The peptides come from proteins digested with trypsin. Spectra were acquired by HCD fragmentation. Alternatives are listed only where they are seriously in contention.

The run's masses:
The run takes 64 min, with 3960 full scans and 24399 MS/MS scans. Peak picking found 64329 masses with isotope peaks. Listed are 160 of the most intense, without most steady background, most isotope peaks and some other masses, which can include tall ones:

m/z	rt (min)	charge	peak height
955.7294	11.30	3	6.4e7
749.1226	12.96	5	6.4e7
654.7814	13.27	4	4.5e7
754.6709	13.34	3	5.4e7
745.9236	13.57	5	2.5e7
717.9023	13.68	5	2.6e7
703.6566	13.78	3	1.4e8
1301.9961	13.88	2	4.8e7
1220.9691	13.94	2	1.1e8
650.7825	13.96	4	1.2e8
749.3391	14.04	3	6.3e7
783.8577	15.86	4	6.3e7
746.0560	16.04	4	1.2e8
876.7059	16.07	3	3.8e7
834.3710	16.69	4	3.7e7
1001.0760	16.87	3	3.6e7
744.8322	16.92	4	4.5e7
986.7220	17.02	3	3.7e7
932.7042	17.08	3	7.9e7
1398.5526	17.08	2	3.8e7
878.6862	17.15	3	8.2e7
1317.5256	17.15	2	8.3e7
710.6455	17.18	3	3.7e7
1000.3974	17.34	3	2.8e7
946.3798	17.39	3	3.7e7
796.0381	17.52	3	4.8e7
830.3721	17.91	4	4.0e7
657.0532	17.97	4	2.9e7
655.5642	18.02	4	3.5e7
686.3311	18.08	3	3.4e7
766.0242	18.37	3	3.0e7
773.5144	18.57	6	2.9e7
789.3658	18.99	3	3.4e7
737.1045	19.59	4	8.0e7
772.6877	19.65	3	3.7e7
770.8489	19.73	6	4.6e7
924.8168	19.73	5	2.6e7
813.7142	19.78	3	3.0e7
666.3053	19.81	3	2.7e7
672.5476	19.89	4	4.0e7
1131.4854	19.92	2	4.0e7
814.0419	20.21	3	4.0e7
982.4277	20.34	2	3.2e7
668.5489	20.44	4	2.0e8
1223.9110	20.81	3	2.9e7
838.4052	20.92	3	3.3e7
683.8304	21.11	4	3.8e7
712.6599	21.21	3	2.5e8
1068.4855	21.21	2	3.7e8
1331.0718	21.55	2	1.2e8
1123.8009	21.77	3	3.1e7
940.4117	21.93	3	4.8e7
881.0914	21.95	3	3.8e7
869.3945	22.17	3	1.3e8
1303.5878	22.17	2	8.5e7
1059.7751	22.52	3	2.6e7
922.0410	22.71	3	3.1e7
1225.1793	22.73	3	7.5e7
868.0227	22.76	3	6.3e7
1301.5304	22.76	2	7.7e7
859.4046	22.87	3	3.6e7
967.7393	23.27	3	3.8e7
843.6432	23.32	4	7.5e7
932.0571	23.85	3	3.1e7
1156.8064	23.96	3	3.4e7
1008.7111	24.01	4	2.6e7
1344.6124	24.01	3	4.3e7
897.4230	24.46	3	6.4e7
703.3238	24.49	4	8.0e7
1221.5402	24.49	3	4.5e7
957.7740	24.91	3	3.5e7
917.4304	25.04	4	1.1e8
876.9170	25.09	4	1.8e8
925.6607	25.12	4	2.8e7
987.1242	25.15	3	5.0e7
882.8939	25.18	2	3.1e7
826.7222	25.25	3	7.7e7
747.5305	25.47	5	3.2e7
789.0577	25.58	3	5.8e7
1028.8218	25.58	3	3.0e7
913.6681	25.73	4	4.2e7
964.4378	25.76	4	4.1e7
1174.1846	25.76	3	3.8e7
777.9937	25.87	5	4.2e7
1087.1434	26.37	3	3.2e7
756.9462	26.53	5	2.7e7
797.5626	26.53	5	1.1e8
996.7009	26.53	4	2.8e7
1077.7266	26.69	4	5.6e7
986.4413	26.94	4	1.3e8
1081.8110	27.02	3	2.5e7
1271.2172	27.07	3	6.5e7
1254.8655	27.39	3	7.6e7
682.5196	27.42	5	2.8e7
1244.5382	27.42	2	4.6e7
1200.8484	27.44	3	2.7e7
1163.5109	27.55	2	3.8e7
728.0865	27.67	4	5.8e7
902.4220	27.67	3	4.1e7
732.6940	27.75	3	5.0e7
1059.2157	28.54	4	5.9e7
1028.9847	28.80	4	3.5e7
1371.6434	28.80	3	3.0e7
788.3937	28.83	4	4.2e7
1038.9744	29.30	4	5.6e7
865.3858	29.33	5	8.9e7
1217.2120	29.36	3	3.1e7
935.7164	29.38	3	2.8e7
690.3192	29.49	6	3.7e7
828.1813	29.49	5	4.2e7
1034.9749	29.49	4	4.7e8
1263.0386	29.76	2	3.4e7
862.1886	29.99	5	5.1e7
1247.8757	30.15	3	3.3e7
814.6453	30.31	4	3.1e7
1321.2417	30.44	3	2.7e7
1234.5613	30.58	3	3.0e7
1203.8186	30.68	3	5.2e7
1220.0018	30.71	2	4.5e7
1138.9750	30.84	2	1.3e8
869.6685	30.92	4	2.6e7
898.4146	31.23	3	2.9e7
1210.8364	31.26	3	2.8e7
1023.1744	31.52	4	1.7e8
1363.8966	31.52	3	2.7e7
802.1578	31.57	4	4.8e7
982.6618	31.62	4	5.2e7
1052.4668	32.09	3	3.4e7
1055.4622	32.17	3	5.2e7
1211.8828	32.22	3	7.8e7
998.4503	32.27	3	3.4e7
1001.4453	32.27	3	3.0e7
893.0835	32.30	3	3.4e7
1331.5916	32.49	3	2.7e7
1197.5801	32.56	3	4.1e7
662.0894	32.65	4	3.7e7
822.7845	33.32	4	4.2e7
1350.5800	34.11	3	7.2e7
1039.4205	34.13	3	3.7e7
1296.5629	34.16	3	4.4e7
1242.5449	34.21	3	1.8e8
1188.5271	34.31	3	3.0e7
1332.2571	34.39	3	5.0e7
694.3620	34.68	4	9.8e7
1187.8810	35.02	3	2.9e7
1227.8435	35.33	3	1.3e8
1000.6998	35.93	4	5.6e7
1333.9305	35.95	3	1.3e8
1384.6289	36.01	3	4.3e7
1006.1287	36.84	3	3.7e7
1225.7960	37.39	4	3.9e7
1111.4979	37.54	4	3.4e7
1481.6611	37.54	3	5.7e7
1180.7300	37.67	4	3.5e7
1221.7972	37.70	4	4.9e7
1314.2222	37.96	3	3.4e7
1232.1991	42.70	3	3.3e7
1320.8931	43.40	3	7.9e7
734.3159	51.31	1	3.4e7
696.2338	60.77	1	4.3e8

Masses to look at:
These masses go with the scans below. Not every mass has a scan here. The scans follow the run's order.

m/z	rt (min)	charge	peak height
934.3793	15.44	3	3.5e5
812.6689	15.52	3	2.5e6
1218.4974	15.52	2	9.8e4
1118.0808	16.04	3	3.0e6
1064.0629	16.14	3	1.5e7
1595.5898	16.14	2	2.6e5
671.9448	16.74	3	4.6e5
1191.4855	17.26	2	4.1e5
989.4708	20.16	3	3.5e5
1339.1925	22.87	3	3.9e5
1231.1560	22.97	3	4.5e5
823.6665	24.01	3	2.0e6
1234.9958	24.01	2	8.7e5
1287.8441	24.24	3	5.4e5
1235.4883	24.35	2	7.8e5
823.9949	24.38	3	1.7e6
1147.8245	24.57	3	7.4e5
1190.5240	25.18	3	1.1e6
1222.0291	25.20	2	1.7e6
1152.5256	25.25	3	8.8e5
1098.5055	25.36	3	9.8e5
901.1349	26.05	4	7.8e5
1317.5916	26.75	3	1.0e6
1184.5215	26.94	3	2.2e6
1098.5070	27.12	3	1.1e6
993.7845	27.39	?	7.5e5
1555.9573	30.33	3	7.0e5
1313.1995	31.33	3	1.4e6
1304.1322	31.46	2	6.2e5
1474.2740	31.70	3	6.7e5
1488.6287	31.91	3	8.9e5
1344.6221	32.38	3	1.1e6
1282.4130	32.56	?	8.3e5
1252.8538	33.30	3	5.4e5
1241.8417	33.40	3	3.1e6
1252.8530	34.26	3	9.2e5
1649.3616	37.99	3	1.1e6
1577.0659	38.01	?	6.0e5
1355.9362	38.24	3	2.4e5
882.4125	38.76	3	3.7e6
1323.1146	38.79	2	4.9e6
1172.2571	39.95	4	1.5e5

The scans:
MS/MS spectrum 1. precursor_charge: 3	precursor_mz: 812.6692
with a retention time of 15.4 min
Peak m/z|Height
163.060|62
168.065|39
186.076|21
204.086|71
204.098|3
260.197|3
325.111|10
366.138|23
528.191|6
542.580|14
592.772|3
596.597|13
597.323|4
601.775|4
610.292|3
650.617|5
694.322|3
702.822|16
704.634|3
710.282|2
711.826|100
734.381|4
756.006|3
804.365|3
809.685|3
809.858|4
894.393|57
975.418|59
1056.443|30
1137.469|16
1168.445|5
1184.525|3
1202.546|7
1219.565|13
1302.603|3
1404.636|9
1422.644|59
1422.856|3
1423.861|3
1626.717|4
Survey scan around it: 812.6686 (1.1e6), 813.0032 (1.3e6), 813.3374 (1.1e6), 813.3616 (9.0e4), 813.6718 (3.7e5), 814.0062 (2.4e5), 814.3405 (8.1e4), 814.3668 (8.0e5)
Possible peptides:
1) ENQN[+1216.4229]HSYSLK	very likely, 90%
Annotation: 168.065 -> HexNAc-2H2O, 186.076 -> HexNAc-H2O, 204.086 -> HexNAc, 260.197 -> y2, 366.138 -> HexHexNAc, 528.191 -> Hex2HexNAc, 542.580 -> Y2^3+, 596.597 -> Y3^3+, 597.323 -> y5, 610.292 -> Y0^2+, 650.617 -> Y4^3+, 704.634 -> Y5^3+, 710.282 -> b6, 711.826 -> Y1^2+, 734.381 -> y6, 894.393 -> Y3^2+, 975.418 -> Y4^2+, 1056.443 -> b9-NH3, 1219.565 -> Y0, 1422.644 -> Y1

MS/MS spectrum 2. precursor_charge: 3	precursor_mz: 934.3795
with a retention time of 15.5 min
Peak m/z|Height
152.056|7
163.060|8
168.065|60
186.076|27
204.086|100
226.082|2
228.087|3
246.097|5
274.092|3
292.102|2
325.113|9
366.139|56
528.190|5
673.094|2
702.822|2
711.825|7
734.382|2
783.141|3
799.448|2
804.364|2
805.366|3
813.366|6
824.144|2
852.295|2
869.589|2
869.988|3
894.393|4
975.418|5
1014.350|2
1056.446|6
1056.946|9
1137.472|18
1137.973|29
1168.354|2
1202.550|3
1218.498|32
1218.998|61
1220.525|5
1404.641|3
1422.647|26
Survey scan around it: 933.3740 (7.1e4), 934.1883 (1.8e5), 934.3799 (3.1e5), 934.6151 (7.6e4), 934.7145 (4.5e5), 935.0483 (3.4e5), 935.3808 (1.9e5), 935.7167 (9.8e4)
Possible peptides: unidentified

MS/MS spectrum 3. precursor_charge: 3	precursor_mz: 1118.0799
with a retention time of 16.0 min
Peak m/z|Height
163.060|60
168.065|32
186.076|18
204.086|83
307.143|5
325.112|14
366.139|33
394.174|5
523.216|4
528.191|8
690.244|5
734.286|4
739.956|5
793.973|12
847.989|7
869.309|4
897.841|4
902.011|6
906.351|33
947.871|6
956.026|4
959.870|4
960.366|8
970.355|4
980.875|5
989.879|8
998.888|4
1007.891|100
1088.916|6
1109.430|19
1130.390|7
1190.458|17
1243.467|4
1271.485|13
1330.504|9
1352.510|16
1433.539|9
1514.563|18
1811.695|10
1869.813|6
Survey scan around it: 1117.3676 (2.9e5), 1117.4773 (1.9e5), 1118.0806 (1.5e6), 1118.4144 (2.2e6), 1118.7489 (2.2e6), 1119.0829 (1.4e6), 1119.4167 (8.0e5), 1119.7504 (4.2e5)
Possible peptides:
1) N[+1540.5285]ETHSIC[+57.0215]TAC[+57.0215]DESC[+57.0215]K	very likely, 90%
Annotation: 168.065 -> HexNAc-2H2O, 186.076 -> HexNAc-H2O, 204.086 -> HexNAc, 307.143 -> y2, 366.139 -> HexHexNAc, 394.174 -> y3, 523.216 -> y4, 528.191 -> Hex2HexNAc, 734.286 -> y12^2+, 739.956 -> Y2^3+, 793.973 -> Y3^3+, 847.989 -> Y4^3+, 869.309 -> y7, 902.011 -> Y5^3+, 906.351 -> Y0^2+, 970.355 -> y8, 1007.891 -> Y1^2+, 1109.430 -> Y2^2+, 1130.390 -> y9, 1190.458 -> Y3^2+, 1243.467 -> y10, 1271.485 -> b11-H2O, 1330.504 -> y11, 1352.510 -> Y5^2+, 1811.695 -> Y0

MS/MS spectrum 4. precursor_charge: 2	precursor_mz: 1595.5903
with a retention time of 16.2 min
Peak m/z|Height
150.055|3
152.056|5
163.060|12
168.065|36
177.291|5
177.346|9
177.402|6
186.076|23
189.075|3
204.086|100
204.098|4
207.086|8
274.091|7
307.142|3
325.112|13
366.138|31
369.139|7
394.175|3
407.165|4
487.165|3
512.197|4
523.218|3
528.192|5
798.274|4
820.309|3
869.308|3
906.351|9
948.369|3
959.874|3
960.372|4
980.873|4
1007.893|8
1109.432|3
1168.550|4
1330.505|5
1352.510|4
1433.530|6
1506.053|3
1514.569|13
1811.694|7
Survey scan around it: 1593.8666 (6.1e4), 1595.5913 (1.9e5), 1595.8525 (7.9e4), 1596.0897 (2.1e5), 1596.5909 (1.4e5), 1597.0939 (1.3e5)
Possible peptides:
1) NETHSIC[+57.0215]TAC[+57.0215]DESC[+57.0215]K, glycosylated (about 1378 Da of glycan, composition uncertain)	very likely, 90%
Annotation: 168.065 -> HexNAc-2H2O, 186.076 -> HexNAc-H2O, 204.086 -> HexNAc, 307.142 -> y2, 366.138 -> HexHexNAc, 394.175 -> y3, 523.218 -> y4, 528.192 -> Hex2HexNAc, 798.274 -> y6, 869.308 -> y7, 906.351 -> Y0^2+, 1007.893 -> Y1^2+, 1109.432 -> Y2^2+, 1330.505 -> y11, 1352.510 -> Y5^2+, 1811.694 -> Y0

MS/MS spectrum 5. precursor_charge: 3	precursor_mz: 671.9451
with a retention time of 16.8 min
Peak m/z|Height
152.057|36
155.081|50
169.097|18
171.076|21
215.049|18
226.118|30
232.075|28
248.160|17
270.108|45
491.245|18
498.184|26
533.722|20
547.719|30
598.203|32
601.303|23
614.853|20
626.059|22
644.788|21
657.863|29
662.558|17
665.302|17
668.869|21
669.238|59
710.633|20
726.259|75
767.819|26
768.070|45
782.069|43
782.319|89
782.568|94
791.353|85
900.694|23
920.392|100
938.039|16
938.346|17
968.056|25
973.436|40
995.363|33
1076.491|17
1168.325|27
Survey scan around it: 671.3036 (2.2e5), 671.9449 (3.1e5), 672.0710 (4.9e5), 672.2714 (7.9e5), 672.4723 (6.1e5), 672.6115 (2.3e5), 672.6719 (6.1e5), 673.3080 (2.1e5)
Possible peptides:
1) HADNC[+57.0215]AGPDGVEGENGGETK	very likely, 90%
Annotation: 226.118 -> internal AGP, 248.160 -> y2, 270.108 -> internal GPD, 491.245 -> y5, 498.184 -> b10^2+, 547.719 -> b11^2+, 598.203 -> b5, 644.788 -> y13^2+, 669.238 -> b6, 726.259 -> b7, 791.353 -> y8, 920.392 -> y9, 938.346 -> b9, 995.363 -> b10, 1076.491 -> y11

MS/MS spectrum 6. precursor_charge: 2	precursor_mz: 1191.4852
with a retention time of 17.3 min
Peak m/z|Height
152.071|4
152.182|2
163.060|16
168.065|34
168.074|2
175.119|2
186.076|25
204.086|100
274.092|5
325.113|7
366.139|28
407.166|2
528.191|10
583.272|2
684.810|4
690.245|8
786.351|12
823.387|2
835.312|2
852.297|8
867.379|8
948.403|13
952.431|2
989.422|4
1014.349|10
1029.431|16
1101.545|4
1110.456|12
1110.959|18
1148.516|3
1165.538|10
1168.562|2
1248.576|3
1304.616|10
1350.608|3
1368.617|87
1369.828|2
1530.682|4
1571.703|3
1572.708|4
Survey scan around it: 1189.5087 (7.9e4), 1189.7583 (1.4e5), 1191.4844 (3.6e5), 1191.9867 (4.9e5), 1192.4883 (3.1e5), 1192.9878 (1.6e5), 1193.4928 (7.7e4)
Possible peptides:
1) VNETEM[+15.9949]DIAK plus an N-glycan near 1216 Da; its composition is open	very likely, 90%
Annotation: 168.065 -> HexNAc-2H2O, 186.076 -> HexNAc-H2O, 204.086 -> HexNAc, 366.139 -> HexHexNAc, 528.191 -> Hex2HexNAc, 583.272 -> Y0^2+, 684.810 -> Y1^2+, 786.351 -> Y2^2+, 823.387 -> y7, 835.312 -> b7, 867.379 -> Y3^2+, 948.403 -> b8, 952.431 -> y8, 1029.431 -> Y5^2+, 1165.538 -> Y0, 1368.617 -> Y1, 1571.703 -> Y2, 1572.708 -> Y2 isotope

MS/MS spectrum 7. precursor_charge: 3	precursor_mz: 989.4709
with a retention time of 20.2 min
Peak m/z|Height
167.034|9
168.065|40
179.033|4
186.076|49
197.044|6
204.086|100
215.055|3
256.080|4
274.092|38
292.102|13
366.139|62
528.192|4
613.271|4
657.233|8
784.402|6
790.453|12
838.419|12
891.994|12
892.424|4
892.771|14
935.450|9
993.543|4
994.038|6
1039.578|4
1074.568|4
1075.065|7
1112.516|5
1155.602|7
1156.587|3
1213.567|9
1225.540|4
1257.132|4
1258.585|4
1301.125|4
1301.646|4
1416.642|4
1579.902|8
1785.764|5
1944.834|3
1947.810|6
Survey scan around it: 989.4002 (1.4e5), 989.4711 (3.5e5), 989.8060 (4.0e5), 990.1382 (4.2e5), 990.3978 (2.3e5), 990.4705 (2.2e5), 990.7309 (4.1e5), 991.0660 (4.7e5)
Possible peptides: unknown

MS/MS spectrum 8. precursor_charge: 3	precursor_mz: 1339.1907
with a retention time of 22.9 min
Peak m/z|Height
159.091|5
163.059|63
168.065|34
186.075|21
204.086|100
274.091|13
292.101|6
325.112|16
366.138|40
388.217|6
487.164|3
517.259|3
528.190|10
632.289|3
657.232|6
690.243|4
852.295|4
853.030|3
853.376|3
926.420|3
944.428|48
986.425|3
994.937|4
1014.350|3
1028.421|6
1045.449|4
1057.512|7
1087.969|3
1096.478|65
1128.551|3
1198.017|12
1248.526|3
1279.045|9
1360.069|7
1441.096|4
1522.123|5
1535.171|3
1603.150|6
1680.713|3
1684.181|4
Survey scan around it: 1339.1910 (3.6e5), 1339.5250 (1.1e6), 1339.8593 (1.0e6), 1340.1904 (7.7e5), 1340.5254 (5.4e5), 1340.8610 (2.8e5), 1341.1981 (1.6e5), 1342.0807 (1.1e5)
Possible peptides:
1) WNNTGC[+57.0215]QALPSQDEGPSK plus an N-glycan near 2027 Da; its composition is open	very likely, 90%
Annotation: 159.091 -> W immonium, 168.065 -> HexNAc-2H2O, 186.075 -> HexNAc-H2O, 204.086 -> HexNAc, 366.138 -> HexHexNAc, 388.217 -> y4, 517.259 -> y5, 528.190 -> Hex2HexNAc, 632.289 -> y6, 853.030 -> Y3^3+, 926.420 -> y9-H2O, 944.428 -> y9, 994.937 -> Y0^2+, 1028.421 -> b9-NH3, 1045.449 -> b9, 1057.512 -> y10, 1096.478 -> Y1^2+, 1128.551 -> y11, 1198.017 -> Y2^2+, 1279.045 -> Y3^2+, 1360.069 -> Y4^2+, 1441.096 -> Y5^2+

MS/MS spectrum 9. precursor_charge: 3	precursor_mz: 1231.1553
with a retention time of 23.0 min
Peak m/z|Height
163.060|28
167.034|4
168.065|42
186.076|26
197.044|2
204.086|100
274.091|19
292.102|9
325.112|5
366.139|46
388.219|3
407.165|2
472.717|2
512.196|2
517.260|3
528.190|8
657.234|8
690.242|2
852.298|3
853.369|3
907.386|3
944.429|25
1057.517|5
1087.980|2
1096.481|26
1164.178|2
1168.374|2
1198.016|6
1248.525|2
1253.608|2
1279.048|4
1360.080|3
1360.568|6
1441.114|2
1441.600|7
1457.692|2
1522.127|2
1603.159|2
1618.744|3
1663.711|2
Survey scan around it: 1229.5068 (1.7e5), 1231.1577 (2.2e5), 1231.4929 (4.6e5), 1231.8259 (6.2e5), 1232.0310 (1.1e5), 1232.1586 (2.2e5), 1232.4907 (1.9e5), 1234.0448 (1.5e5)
Possible peptides:
1) WNNTGC[+57.0215]QALPSQDEGPSK plus an N-glycan near 1703 Da; its composition is open	very likely, 90%
Annotation: 168.065 -> HexNAc-2H2O, 186.076 -> HexNAc-H2O, 204.086 -> HexNAc, 366.139 -> HexHexNAc, 388.219 -> y4, 472.717 -> y9^2+, 517.260 -> y5, 528.190 -> Hex2HexNAc, 944.429 -> y9, 1057.517 -> y10, 1096.481 -> Y1^2+, 1198.016 -> Y2^2+, 1279.048 -> Y3^2+, 1360.080 -> Y4^2+, 1441.114 -> Y5^2+

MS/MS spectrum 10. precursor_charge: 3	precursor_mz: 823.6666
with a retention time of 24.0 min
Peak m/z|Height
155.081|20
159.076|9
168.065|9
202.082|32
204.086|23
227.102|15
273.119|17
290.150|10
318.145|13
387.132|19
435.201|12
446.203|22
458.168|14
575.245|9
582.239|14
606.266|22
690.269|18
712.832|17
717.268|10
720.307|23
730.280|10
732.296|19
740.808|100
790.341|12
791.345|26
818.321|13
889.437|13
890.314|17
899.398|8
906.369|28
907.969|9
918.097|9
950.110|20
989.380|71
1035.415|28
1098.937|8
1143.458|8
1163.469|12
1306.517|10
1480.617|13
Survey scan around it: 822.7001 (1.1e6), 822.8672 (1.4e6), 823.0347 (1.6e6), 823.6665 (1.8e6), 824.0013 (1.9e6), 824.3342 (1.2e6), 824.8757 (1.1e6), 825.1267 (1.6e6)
Possible peptides:
1) SGGAPEC[+57.0215]AC[+57.0215]VPGYQEDANGNC[+57.0215]QK	near certain, 99%
Annotation: 155.081 -> internal PG, 202.082 -> b3, 227.102 -> internal PE, 273.119 -> b4, 318.145 -> internal PGY, 387.132 -> internal PEC[+57.0215], 435.201 -> y3, 446.203 -> internal PGYQ, 458.168 -> internal APEC[+57.0215], 575.245 -> internal PGYQE, 582.239 -> y10^2+, 606.266 -> y5, 690.269 -> internal PGYQED, 717.268 -> internal PEC[+57.0215]AC[+57.0215]V, 720.307 -> y6, 730.280 -> b8, 732.296 -> y13-NH3^2+, 740.808 -> y13^2+, 790.341 -> y14^2+, 791.345 -> y7, 890.314 -> b9, 906.369 -> y8, 989.380 -> b10, 1035.415 -> y9, 1098.937 -> y19^2+, 1143.458 -> b12, 1163.469 -> y10, 1306.517 -> b13, 1480.617 -> y13

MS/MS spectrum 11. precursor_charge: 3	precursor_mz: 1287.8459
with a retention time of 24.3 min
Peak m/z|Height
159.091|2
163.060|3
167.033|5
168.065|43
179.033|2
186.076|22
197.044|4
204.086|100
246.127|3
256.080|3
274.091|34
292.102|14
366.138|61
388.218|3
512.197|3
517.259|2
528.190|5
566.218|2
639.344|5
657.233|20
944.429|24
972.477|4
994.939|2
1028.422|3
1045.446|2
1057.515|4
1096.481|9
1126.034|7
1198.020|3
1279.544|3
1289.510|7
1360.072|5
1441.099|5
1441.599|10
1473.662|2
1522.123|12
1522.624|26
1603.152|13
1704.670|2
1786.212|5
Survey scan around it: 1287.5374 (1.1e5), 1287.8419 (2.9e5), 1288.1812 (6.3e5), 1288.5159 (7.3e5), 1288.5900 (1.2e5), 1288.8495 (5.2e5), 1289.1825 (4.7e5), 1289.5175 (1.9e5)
Possible peptides:
1) WNNTGC[+57.0215]QALPSQDEGPSK with an N-glycan of about 1873 Da, composition not settled	very likely, 90%
Annotation: 159.091 -> W immonium, 168.065 -> HexNAc-2H2O, 186.076 -> HexNAc-H2O, 204.086 -> HexNAc, 274.091 -> NeuAc-H2O, 292.102 -> NeuAc, 366.138 -> HexHexNAc, 388.218 -> y4, 517.259 -> y5, 528.190 -> Hex2HexNAc, 657.233 -> HexHexNAcNeuAc, 944.429 -> y9, 994.939 -> Y0^2+, 1028.422 -> b9-NH3, 1045.446 -> b9, 1057.515 -> y10, 1096.481 -> Y1^2+, 1198.020 -> Y2^2+, 1360.072 -> Y4^2+, 1441.099 -> Y5^2+, 1441.599 -> Y5^2+ isotope, 1473.662 -> y14

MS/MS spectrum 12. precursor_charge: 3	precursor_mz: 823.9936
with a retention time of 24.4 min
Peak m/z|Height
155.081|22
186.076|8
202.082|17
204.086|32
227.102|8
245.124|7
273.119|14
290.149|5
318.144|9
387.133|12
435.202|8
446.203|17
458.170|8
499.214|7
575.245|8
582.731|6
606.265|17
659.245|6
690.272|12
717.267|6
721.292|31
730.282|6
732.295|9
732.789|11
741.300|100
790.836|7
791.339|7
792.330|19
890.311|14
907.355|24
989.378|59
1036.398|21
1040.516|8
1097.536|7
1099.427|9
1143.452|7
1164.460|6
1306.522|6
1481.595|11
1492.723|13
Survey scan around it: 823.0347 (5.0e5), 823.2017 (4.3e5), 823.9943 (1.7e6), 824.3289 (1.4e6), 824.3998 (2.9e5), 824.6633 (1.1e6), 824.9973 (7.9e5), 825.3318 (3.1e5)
Against scan 10, this peptide measures about 0.98 Da heavier. The peaks in common include that scan's b4, b8, b9, b10, b12, b13, y3 and y5. Shifted by that mass: that scan's y6 to 721.292, y7 to 792.330, y8 to 907.355, y9 to 1036.398, y10 to 1164.460.
Possible peptides:
1) SGGAPEC[+57.0215]AC[+57.0215]VPGYQEDAN[+0.9840]GNC[+57.0215]QK	near certain, 99%
Annotation: 155.081 -> internal PG, 202.082 -> b3, 227.102 -> internal PE, 245.124 -> a4, 273.119 -> b4, 318.144 -> internal PGY, 387.133 -> internal PEC[+57.0215], 435.202 -> y3, 446.203 -> internal PGYQ, 458.170 -> internal APEC[+57.0215], 499.214 -> b6, 575.245 -> internal PGYQE, 582.731 -> y10^2+, 606.265 -> y5, 659.245 -> b7, 690.272 -> internal PGYQED, 717.267 -> internal PEC[+57.0215]AC[+57.0215]V, 721.292 -> y6, 730.282 -> b8, 732.295 -> y13-H2O^2+, 732.789 -> y13-NH3^2+, 741.300 -> y13^2+, 790.836 -> y14^2+, 791.339 -> y14^2+ isotope, 792.330 -> y7, 890.311 -> b9, 907.355 -> y8, 989.378 -> b10, 1036.398 -> y9, 1099.427 -> y19^2+, 1143.452 -> b12, 1164.460 -> y10, 1306.522 -> b13, 1481.595 -> y13

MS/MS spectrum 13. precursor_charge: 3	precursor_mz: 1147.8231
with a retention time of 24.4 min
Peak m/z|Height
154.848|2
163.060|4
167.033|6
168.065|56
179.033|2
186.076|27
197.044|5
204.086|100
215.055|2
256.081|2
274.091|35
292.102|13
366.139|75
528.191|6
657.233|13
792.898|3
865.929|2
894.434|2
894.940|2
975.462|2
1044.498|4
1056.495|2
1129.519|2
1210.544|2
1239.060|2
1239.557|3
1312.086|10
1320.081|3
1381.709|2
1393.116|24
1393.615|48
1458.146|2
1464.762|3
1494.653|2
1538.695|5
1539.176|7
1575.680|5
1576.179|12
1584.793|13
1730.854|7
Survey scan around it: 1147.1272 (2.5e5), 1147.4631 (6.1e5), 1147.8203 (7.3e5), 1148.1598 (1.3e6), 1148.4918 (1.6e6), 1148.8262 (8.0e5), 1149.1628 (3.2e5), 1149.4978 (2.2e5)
Possible peptides: unidentified

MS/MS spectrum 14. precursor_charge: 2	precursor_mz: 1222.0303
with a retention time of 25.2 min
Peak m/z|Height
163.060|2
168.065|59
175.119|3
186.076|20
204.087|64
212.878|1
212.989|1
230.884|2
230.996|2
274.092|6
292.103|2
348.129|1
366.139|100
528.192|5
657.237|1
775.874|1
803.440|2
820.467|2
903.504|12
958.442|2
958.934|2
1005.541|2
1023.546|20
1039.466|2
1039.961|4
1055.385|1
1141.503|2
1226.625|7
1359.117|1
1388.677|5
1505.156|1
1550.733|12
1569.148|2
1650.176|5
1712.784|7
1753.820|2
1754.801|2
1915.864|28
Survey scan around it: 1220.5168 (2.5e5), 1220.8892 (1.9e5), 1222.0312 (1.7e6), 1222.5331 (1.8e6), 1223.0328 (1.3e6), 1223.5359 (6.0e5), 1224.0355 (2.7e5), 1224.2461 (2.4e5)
Possible peptides: no confident match

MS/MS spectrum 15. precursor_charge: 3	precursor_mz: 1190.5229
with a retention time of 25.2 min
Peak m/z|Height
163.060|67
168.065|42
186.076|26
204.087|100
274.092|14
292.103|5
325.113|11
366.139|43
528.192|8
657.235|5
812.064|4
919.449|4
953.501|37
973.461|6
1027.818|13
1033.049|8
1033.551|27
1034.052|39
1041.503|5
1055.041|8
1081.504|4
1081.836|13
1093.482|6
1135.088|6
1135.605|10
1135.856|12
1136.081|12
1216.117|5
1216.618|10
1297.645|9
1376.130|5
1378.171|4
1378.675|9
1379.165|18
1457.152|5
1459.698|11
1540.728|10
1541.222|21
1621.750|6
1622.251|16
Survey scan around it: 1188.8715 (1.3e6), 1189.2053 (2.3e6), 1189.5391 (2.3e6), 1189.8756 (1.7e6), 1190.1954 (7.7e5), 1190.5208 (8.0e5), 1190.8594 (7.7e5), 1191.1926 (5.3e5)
Possible peptides: no peptide assigned

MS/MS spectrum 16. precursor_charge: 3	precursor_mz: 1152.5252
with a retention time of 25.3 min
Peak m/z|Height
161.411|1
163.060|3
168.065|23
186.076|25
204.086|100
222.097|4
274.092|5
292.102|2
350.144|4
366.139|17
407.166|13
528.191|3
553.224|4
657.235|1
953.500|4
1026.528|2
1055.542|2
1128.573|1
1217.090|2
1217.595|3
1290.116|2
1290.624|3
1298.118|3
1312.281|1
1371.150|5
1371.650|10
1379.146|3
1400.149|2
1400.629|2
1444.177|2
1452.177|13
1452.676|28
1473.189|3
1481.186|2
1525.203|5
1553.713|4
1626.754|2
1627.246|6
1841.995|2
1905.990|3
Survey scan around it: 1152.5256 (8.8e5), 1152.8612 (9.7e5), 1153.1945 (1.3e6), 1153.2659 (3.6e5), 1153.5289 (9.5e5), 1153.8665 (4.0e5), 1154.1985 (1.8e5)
Possible peptides: unknown

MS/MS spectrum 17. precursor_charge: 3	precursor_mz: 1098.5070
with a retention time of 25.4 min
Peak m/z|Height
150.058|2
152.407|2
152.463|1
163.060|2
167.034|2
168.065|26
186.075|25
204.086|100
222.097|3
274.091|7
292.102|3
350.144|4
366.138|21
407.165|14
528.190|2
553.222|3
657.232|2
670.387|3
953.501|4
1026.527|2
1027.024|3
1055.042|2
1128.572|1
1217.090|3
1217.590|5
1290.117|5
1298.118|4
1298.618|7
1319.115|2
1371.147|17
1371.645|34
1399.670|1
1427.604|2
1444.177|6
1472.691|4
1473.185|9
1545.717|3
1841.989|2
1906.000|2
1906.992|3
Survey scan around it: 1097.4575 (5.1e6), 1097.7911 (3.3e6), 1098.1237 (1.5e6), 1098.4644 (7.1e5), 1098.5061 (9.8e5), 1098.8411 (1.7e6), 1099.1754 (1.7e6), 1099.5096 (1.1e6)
Possible peptides: no peptide assigned

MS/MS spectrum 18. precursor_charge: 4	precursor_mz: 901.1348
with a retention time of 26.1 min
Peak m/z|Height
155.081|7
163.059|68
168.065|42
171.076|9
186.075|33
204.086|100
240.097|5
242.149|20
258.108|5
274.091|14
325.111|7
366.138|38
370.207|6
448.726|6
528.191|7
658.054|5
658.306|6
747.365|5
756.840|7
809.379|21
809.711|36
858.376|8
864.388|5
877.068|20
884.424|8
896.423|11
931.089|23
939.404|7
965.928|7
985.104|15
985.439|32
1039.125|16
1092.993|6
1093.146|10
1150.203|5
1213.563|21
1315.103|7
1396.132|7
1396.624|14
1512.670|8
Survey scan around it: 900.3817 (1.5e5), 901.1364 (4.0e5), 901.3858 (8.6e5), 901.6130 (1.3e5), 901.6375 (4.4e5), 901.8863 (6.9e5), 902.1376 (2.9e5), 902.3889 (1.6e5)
Possible peptides: no peptide assigned

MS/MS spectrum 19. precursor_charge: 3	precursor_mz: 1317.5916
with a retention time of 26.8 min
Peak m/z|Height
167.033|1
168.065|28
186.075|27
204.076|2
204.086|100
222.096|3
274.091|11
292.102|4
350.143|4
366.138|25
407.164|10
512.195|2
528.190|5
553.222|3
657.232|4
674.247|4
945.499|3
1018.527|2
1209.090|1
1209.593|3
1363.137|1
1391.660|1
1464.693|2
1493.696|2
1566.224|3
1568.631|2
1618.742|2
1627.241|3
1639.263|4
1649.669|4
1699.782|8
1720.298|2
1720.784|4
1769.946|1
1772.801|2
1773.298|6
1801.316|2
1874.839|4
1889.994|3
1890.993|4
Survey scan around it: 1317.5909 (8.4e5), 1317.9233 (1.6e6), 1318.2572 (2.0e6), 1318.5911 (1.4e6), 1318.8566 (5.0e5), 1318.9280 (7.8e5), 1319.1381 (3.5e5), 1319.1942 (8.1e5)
Possible peptides: no confident match

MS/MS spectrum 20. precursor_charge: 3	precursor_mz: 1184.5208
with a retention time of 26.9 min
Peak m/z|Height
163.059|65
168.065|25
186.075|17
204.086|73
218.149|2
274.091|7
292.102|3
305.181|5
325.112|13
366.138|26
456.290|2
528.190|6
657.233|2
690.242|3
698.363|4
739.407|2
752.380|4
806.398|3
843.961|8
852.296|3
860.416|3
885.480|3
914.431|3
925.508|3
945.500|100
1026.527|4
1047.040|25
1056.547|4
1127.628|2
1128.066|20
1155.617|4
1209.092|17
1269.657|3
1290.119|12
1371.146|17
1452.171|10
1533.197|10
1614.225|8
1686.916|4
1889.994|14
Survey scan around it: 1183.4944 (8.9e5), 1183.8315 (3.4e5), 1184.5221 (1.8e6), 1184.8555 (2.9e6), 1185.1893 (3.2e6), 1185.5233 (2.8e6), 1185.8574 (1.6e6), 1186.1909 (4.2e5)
Possible peptides:
1) VTVRPGESVMVNISAK carrying about 1865 Da of N-glycan of unsettled composition	very likely, 90%
Annotation: 168.065 -> HexNAc-2H2O, 186.075 -> HexNAc-H2O, 204.086 -> HexNAc, 218.149 -> y2, 305.181 -> y3, 366.138 -> HexHexNAc, 456.290 -> b4, 528.190 -> Hex2HexNAc, 698.363 -> Y2^3+, 739.407 -> b7, 752.380 -> Y3^3+, 806.398 -> Y4^3+, 843.961 -> Y0^2+, 860.416 -> Y5^3+, 925.508 -> b9, 945.500 -> Y1^2+, 1047.040 -> Y2^2+, 1056.547 -> b10, 1127.628 -> a11, 1128.066 -> Y3^2+, 1155.617 -> b11, 1209.092 -> Y4^2+, 1269.657 -> b12, 1290.119 -> Y5^2+, 1686.916 -> Y0, 1889.994 -> Y1

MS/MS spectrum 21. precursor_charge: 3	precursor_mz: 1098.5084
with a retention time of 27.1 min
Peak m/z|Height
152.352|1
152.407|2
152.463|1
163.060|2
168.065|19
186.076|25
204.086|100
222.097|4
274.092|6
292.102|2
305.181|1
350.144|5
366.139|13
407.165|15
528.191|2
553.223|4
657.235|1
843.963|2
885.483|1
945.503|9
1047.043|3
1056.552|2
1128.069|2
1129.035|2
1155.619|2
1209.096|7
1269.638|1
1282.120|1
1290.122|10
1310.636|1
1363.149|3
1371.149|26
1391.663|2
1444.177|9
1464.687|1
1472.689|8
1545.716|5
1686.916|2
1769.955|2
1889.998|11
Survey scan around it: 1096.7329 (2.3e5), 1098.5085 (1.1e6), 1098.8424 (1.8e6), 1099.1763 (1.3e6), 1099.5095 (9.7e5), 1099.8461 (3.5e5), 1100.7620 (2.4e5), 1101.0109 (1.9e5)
Possible peptides:
1) VTVRPGESVMVNISAK, glycosylated (about 1607 Da of glycan, composition uncertain)	very likely, 90%
Annotation: 168.065 -> HexNAc-2H2O, 186.076 -> HexNAc-H2O, 204.086 -> HexNAc, 305.181 -> y3, 366.139 -> HexHexNAc, 528.191 -> Hex2HexNAc, 843.963 -> Y0^2+, 945.503 -> Y1^2+, 1047.043 -> Y2^2+, 1056.552 -> b10, 1128.069 -> Y3^2+, 1155.619 -> b11, 1209.096 -> Y4^2+, 1269.638 -> b12, 1290.122 -> Y5^2+, 1686.916 -> Y0, 1889.998 -> Y1

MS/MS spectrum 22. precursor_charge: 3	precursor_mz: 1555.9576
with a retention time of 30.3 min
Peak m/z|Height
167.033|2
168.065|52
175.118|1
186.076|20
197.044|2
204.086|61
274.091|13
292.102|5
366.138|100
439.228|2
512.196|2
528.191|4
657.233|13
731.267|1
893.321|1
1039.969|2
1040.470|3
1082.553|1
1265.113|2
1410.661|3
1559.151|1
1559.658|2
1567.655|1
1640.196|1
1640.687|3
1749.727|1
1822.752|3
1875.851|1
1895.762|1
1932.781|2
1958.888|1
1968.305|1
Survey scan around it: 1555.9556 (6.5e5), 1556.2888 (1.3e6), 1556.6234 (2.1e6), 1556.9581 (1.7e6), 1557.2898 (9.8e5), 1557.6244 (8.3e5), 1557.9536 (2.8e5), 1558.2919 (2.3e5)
Possible peptides: unknown

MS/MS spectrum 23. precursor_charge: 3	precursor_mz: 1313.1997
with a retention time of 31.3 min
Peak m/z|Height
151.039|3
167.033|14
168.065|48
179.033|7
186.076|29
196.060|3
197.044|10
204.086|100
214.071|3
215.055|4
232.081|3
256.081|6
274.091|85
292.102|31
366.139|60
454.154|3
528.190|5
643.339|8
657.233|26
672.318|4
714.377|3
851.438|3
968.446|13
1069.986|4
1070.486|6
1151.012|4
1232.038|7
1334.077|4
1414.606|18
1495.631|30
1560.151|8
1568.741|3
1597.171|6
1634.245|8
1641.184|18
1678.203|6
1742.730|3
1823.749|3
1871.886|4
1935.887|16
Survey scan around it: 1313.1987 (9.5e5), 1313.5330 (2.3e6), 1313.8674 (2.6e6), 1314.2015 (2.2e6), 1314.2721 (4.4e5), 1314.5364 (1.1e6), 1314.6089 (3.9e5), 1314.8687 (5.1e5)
Possible peptides:
1) SFM[+15.9949]VNWTHAPGNVEK carrying about 2205 Da of N-glycan of unsettled composition	very likely, 90%
Annotation: 168.065 -> HexNAc-2H2O, 186.076 -> HexNAc-H2O, 204.086 -> HexNAc, 274.091 -> NeuAc-H2O, 292.102 -> NeuAc, 366.139 -> HexHexNAc, 528.190 -> Hex2HexNAc, 643.339 -> y6, 657.233 -> HexHexNAcNeuAc, 714.377 -> y7, 851.438 -> y8, 968.446 -> Y1^2+, 1069.986 -> Y2^2+, 1070.486 -> Y2^2+ isotope, 1151.012 -> Y3^2+, 1232.038 -> Y4^2+, 1935.887 -> Y1

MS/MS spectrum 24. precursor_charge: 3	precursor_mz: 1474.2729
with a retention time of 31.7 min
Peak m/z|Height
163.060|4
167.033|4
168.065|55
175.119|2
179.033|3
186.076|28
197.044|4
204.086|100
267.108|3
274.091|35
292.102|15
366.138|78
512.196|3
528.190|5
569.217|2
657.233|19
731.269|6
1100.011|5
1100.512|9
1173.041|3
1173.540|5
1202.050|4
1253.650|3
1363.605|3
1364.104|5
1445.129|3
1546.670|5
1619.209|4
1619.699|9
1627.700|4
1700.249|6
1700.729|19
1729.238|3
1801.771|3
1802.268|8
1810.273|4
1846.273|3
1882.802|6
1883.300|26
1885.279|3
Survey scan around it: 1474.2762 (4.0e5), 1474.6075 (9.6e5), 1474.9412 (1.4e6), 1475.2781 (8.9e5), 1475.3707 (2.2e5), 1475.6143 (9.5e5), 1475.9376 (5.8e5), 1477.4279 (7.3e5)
Possible peptides: no peptide assigned

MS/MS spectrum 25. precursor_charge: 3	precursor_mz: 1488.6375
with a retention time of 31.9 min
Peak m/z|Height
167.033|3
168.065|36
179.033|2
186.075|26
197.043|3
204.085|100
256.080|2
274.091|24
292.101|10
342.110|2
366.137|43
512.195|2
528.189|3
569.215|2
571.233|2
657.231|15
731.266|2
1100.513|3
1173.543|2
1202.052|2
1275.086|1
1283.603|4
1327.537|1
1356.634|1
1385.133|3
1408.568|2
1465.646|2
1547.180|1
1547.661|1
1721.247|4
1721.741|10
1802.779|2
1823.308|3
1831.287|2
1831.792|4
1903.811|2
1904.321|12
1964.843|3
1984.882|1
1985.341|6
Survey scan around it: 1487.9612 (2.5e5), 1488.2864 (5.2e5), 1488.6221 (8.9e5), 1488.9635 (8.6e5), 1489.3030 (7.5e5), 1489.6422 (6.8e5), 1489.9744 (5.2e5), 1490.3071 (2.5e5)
Possible peptides: unidentified

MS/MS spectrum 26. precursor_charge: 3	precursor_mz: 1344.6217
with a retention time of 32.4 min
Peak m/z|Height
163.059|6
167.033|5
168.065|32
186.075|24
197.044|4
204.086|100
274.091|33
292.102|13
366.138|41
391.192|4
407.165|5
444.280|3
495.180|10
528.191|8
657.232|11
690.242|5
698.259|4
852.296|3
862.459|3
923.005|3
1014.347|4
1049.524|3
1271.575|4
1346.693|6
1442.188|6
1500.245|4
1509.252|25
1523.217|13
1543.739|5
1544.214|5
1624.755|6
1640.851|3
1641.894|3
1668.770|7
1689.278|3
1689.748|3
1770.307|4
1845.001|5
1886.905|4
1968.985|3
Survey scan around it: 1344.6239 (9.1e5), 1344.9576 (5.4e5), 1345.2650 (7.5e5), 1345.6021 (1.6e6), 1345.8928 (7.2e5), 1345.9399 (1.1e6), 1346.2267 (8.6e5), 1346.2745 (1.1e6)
Possible peptides: not identified

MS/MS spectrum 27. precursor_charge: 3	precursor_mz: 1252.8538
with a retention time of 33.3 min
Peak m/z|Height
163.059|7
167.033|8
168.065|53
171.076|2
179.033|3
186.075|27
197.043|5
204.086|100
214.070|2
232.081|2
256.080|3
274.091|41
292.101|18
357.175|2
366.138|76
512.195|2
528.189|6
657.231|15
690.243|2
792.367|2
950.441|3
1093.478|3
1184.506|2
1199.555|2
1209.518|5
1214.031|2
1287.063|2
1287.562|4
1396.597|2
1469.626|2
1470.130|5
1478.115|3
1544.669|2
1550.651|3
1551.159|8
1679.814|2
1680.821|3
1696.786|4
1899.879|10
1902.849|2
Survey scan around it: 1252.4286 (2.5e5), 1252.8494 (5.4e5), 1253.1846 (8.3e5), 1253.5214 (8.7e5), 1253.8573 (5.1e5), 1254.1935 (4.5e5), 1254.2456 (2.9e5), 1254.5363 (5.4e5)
Possible peptides: no peptide assigned

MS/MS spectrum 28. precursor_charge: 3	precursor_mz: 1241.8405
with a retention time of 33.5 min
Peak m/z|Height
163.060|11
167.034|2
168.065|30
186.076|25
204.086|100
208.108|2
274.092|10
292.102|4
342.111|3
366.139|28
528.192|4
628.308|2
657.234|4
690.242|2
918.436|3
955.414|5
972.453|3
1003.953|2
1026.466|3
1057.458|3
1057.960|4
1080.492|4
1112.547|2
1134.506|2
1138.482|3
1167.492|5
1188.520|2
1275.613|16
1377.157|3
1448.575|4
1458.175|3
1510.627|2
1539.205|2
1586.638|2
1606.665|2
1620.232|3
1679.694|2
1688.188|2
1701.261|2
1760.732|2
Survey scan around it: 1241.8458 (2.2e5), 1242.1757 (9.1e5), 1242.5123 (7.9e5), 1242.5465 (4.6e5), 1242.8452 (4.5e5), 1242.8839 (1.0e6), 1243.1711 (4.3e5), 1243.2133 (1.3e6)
Possible peptides: unknown

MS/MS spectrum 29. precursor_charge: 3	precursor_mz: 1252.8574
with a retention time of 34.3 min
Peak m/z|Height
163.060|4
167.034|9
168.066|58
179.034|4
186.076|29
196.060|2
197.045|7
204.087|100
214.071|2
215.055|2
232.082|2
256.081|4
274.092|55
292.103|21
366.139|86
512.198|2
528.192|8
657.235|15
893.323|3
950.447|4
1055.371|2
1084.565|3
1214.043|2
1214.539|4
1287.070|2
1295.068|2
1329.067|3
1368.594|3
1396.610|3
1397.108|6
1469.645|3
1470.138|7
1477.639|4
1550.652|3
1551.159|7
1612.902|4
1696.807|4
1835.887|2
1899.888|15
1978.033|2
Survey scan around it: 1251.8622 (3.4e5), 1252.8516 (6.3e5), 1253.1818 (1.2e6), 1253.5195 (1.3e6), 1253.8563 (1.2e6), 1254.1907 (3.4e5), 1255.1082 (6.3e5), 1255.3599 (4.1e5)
Possible peptides: unassigned

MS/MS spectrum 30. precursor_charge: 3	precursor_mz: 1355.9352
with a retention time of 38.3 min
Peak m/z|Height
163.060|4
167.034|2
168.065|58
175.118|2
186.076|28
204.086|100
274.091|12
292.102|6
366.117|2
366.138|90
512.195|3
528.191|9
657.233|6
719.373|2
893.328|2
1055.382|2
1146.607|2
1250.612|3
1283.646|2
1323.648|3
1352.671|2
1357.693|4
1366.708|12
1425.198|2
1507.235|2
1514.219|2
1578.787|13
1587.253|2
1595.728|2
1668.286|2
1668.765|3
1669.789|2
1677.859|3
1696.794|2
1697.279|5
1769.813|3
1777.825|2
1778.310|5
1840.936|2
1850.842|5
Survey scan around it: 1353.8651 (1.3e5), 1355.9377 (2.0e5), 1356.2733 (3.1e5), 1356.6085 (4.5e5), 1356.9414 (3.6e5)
Possible peptides:
1) NASLAYVPDPYTQAFLTQAAR plus an N-glycan near 1769 Da; its composition is open	very likely, 90%
Annotation: 168.065 -> HexNAc-2H2O, 175.118 -> y1, 186.076 -> HexNAc-H2O, 204.086 -> HexNAc, 366.138 -> HexHexNAc, 512.195 -> HexHexNAcFuc, 528.191 -> Hex2HexNAc, 719.373 -> b7, 1250.612 -> Y1^2+, 1323.648 -> Y1+Fuc^2+, 1366.708 -> y12, 1425.198 -> Y2+Fuc^2+, 1514.219 -> Y4^2+, 1578.787 -> y14, 1677.859 -> y15, 1840.936 -> y16

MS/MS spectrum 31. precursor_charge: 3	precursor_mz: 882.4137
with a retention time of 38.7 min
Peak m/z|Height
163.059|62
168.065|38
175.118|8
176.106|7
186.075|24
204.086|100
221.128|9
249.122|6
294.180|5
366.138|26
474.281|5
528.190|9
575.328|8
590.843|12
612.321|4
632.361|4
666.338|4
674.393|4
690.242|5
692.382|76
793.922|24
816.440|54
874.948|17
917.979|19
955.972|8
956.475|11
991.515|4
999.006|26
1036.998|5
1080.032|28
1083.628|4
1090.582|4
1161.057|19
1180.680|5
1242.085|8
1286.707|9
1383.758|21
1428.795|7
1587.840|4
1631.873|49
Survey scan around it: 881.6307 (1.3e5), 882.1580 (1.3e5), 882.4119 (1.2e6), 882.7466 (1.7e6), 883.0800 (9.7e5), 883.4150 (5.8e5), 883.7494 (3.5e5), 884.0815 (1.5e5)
Possible peptides:
1) FTPPVVN[+1216.4229]VTWLR	very likely, 90%
Annotation: 168.065 -> HexNAc-2H2O, 175.118 -> y1, 186.075 -> HexNAc-H2O, 204.086 -> HexNAc, 221.128 -> a2, 249.122 -> b2, 294.180 -> internal PPV, 366.138 -> HexHexNAc, 474.281 -> y3, 528.190 -> Hex2HexNAc, 575.328 -> y4, 590.843 -> y10^2+, 612.321 -> Y2^3+, 632.361 -> y11-H2O^2+, 666.338 -> Y3^3+, 674.393 -> y5, 816.440 -> Y1^2+, 917.979 -> Y2^2+, 999.006 -> Y3^2+, 1080.032 -> Y4^2+, 1083.628 -> y9, 1161.057 -> Y5^2+, 1180.680 -> y10, 1428.795 -> Y0, 1631.873 -> Y1

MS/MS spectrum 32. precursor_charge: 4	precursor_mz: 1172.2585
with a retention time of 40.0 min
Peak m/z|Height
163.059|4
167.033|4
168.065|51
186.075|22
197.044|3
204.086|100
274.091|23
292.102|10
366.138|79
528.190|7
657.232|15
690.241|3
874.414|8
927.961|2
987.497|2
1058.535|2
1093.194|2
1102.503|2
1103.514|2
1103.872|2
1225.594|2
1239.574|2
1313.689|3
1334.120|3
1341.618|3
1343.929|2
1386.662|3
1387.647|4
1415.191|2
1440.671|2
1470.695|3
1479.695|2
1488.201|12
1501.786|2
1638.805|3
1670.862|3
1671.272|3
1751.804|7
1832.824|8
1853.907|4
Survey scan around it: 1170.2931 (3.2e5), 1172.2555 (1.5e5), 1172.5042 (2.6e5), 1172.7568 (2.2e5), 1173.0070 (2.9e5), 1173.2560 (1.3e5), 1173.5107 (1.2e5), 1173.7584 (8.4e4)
Possible peptides: unidentified

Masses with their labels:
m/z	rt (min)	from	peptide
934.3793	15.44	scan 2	unlabelled
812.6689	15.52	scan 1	ENQN[+1216.4229]HSYSLK
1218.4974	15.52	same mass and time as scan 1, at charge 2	ENQN[+1216.4229]HSYSLK
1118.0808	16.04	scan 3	N[+1540.5285]ETHSIC[+57.0215]TAC[+57.0215]DESC[+57.0215]K
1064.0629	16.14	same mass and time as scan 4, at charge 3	NETHSIC[+57.0215]TAC[+57.0215]DESC[+57.0215]K, glycosylated (about 1378 Da of glycan, composition uncertain)
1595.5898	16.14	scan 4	NETHSIC[+57.0215]TAC[+57.0215]DESC[+57.0215]K, glycosylated (about 1378 Da of glycan, composition uncertain)
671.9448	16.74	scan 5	HADNC[+57.0215]AGPDGVEGENGGETK
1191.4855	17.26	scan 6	VNETEM[+15.9949]DIAK carrying about 1216 Da of N-glycan of unsettled composition
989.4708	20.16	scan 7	unlabelled
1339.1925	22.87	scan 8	WNNTGC[+57.0215]QALPSQDEGPSK, glycosylated (about 2027 Da of glycan, composition uncertain)
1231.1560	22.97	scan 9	WNNTGC[+57.0215]QALPSQDEGPSK carrying about 1703 Da of N-glycan of unsettled composition
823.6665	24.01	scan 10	SGGAPEC[+57.0215]AC[+57.0215]VPGYQEDANGNC[+57.0215]QK
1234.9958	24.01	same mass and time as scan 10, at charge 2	SGGAPEC[+57.0215]AC[+57.0215]VPGYQEDANGNC[+57.0215]QK
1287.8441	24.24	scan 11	WNNTGC[+57.0215]QALPSQDEGPSK with an N-glycan of about 1873 Da, composition not settled
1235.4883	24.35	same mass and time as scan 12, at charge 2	SGGAPEC[+57.0215]AC[+57.0215]VPGYQEDAN[+0.9840]GNC[+57.0215]QK
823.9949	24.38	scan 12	SGGAPEC[+57.0215]AC[+57.0215]VPGYQEDAN[+0.9840]GNC[+57.0215]QK
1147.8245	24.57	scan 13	unlabelled
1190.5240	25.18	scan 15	unlabelled
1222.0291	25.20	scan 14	unlabelled
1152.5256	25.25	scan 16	unlabelled
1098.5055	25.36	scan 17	unlabelled
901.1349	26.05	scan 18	unlabelled
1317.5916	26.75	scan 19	unlabelled
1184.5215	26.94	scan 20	VTVRPGESVMVNISAK with an N-glycan of about 1865 Da, composition not settled
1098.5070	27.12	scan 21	VTVRPGESVMVNISAK plus an N-glycan near 1607 Da; its composition is open
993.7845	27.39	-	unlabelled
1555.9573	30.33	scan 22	unlabelled
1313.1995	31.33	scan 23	SFM[+15.9949]VNWTHAPGNVEK, glycosylated (about 2205 Da of glycan, composition uncertain)
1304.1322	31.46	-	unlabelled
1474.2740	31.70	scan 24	unlabelled
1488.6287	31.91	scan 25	unlabelled
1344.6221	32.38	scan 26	unlabelled
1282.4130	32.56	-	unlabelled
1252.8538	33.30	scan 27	unlabelled
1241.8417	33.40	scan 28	unlabelled
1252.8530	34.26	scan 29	unlabelled
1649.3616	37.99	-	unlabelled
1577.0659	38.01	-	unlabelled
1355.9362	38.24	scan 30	NASLAYVPDPYTQAFLTQAAR, glycosylated (about 1769 Da of glycan, composition uncertain)
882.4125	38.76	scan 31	FTPPVVN[+1216.4229]VTWLR
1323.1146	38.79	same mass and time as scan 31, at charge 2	FTPPVVN[+1216.4229]VTWLR
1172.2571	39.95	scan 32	unlabelled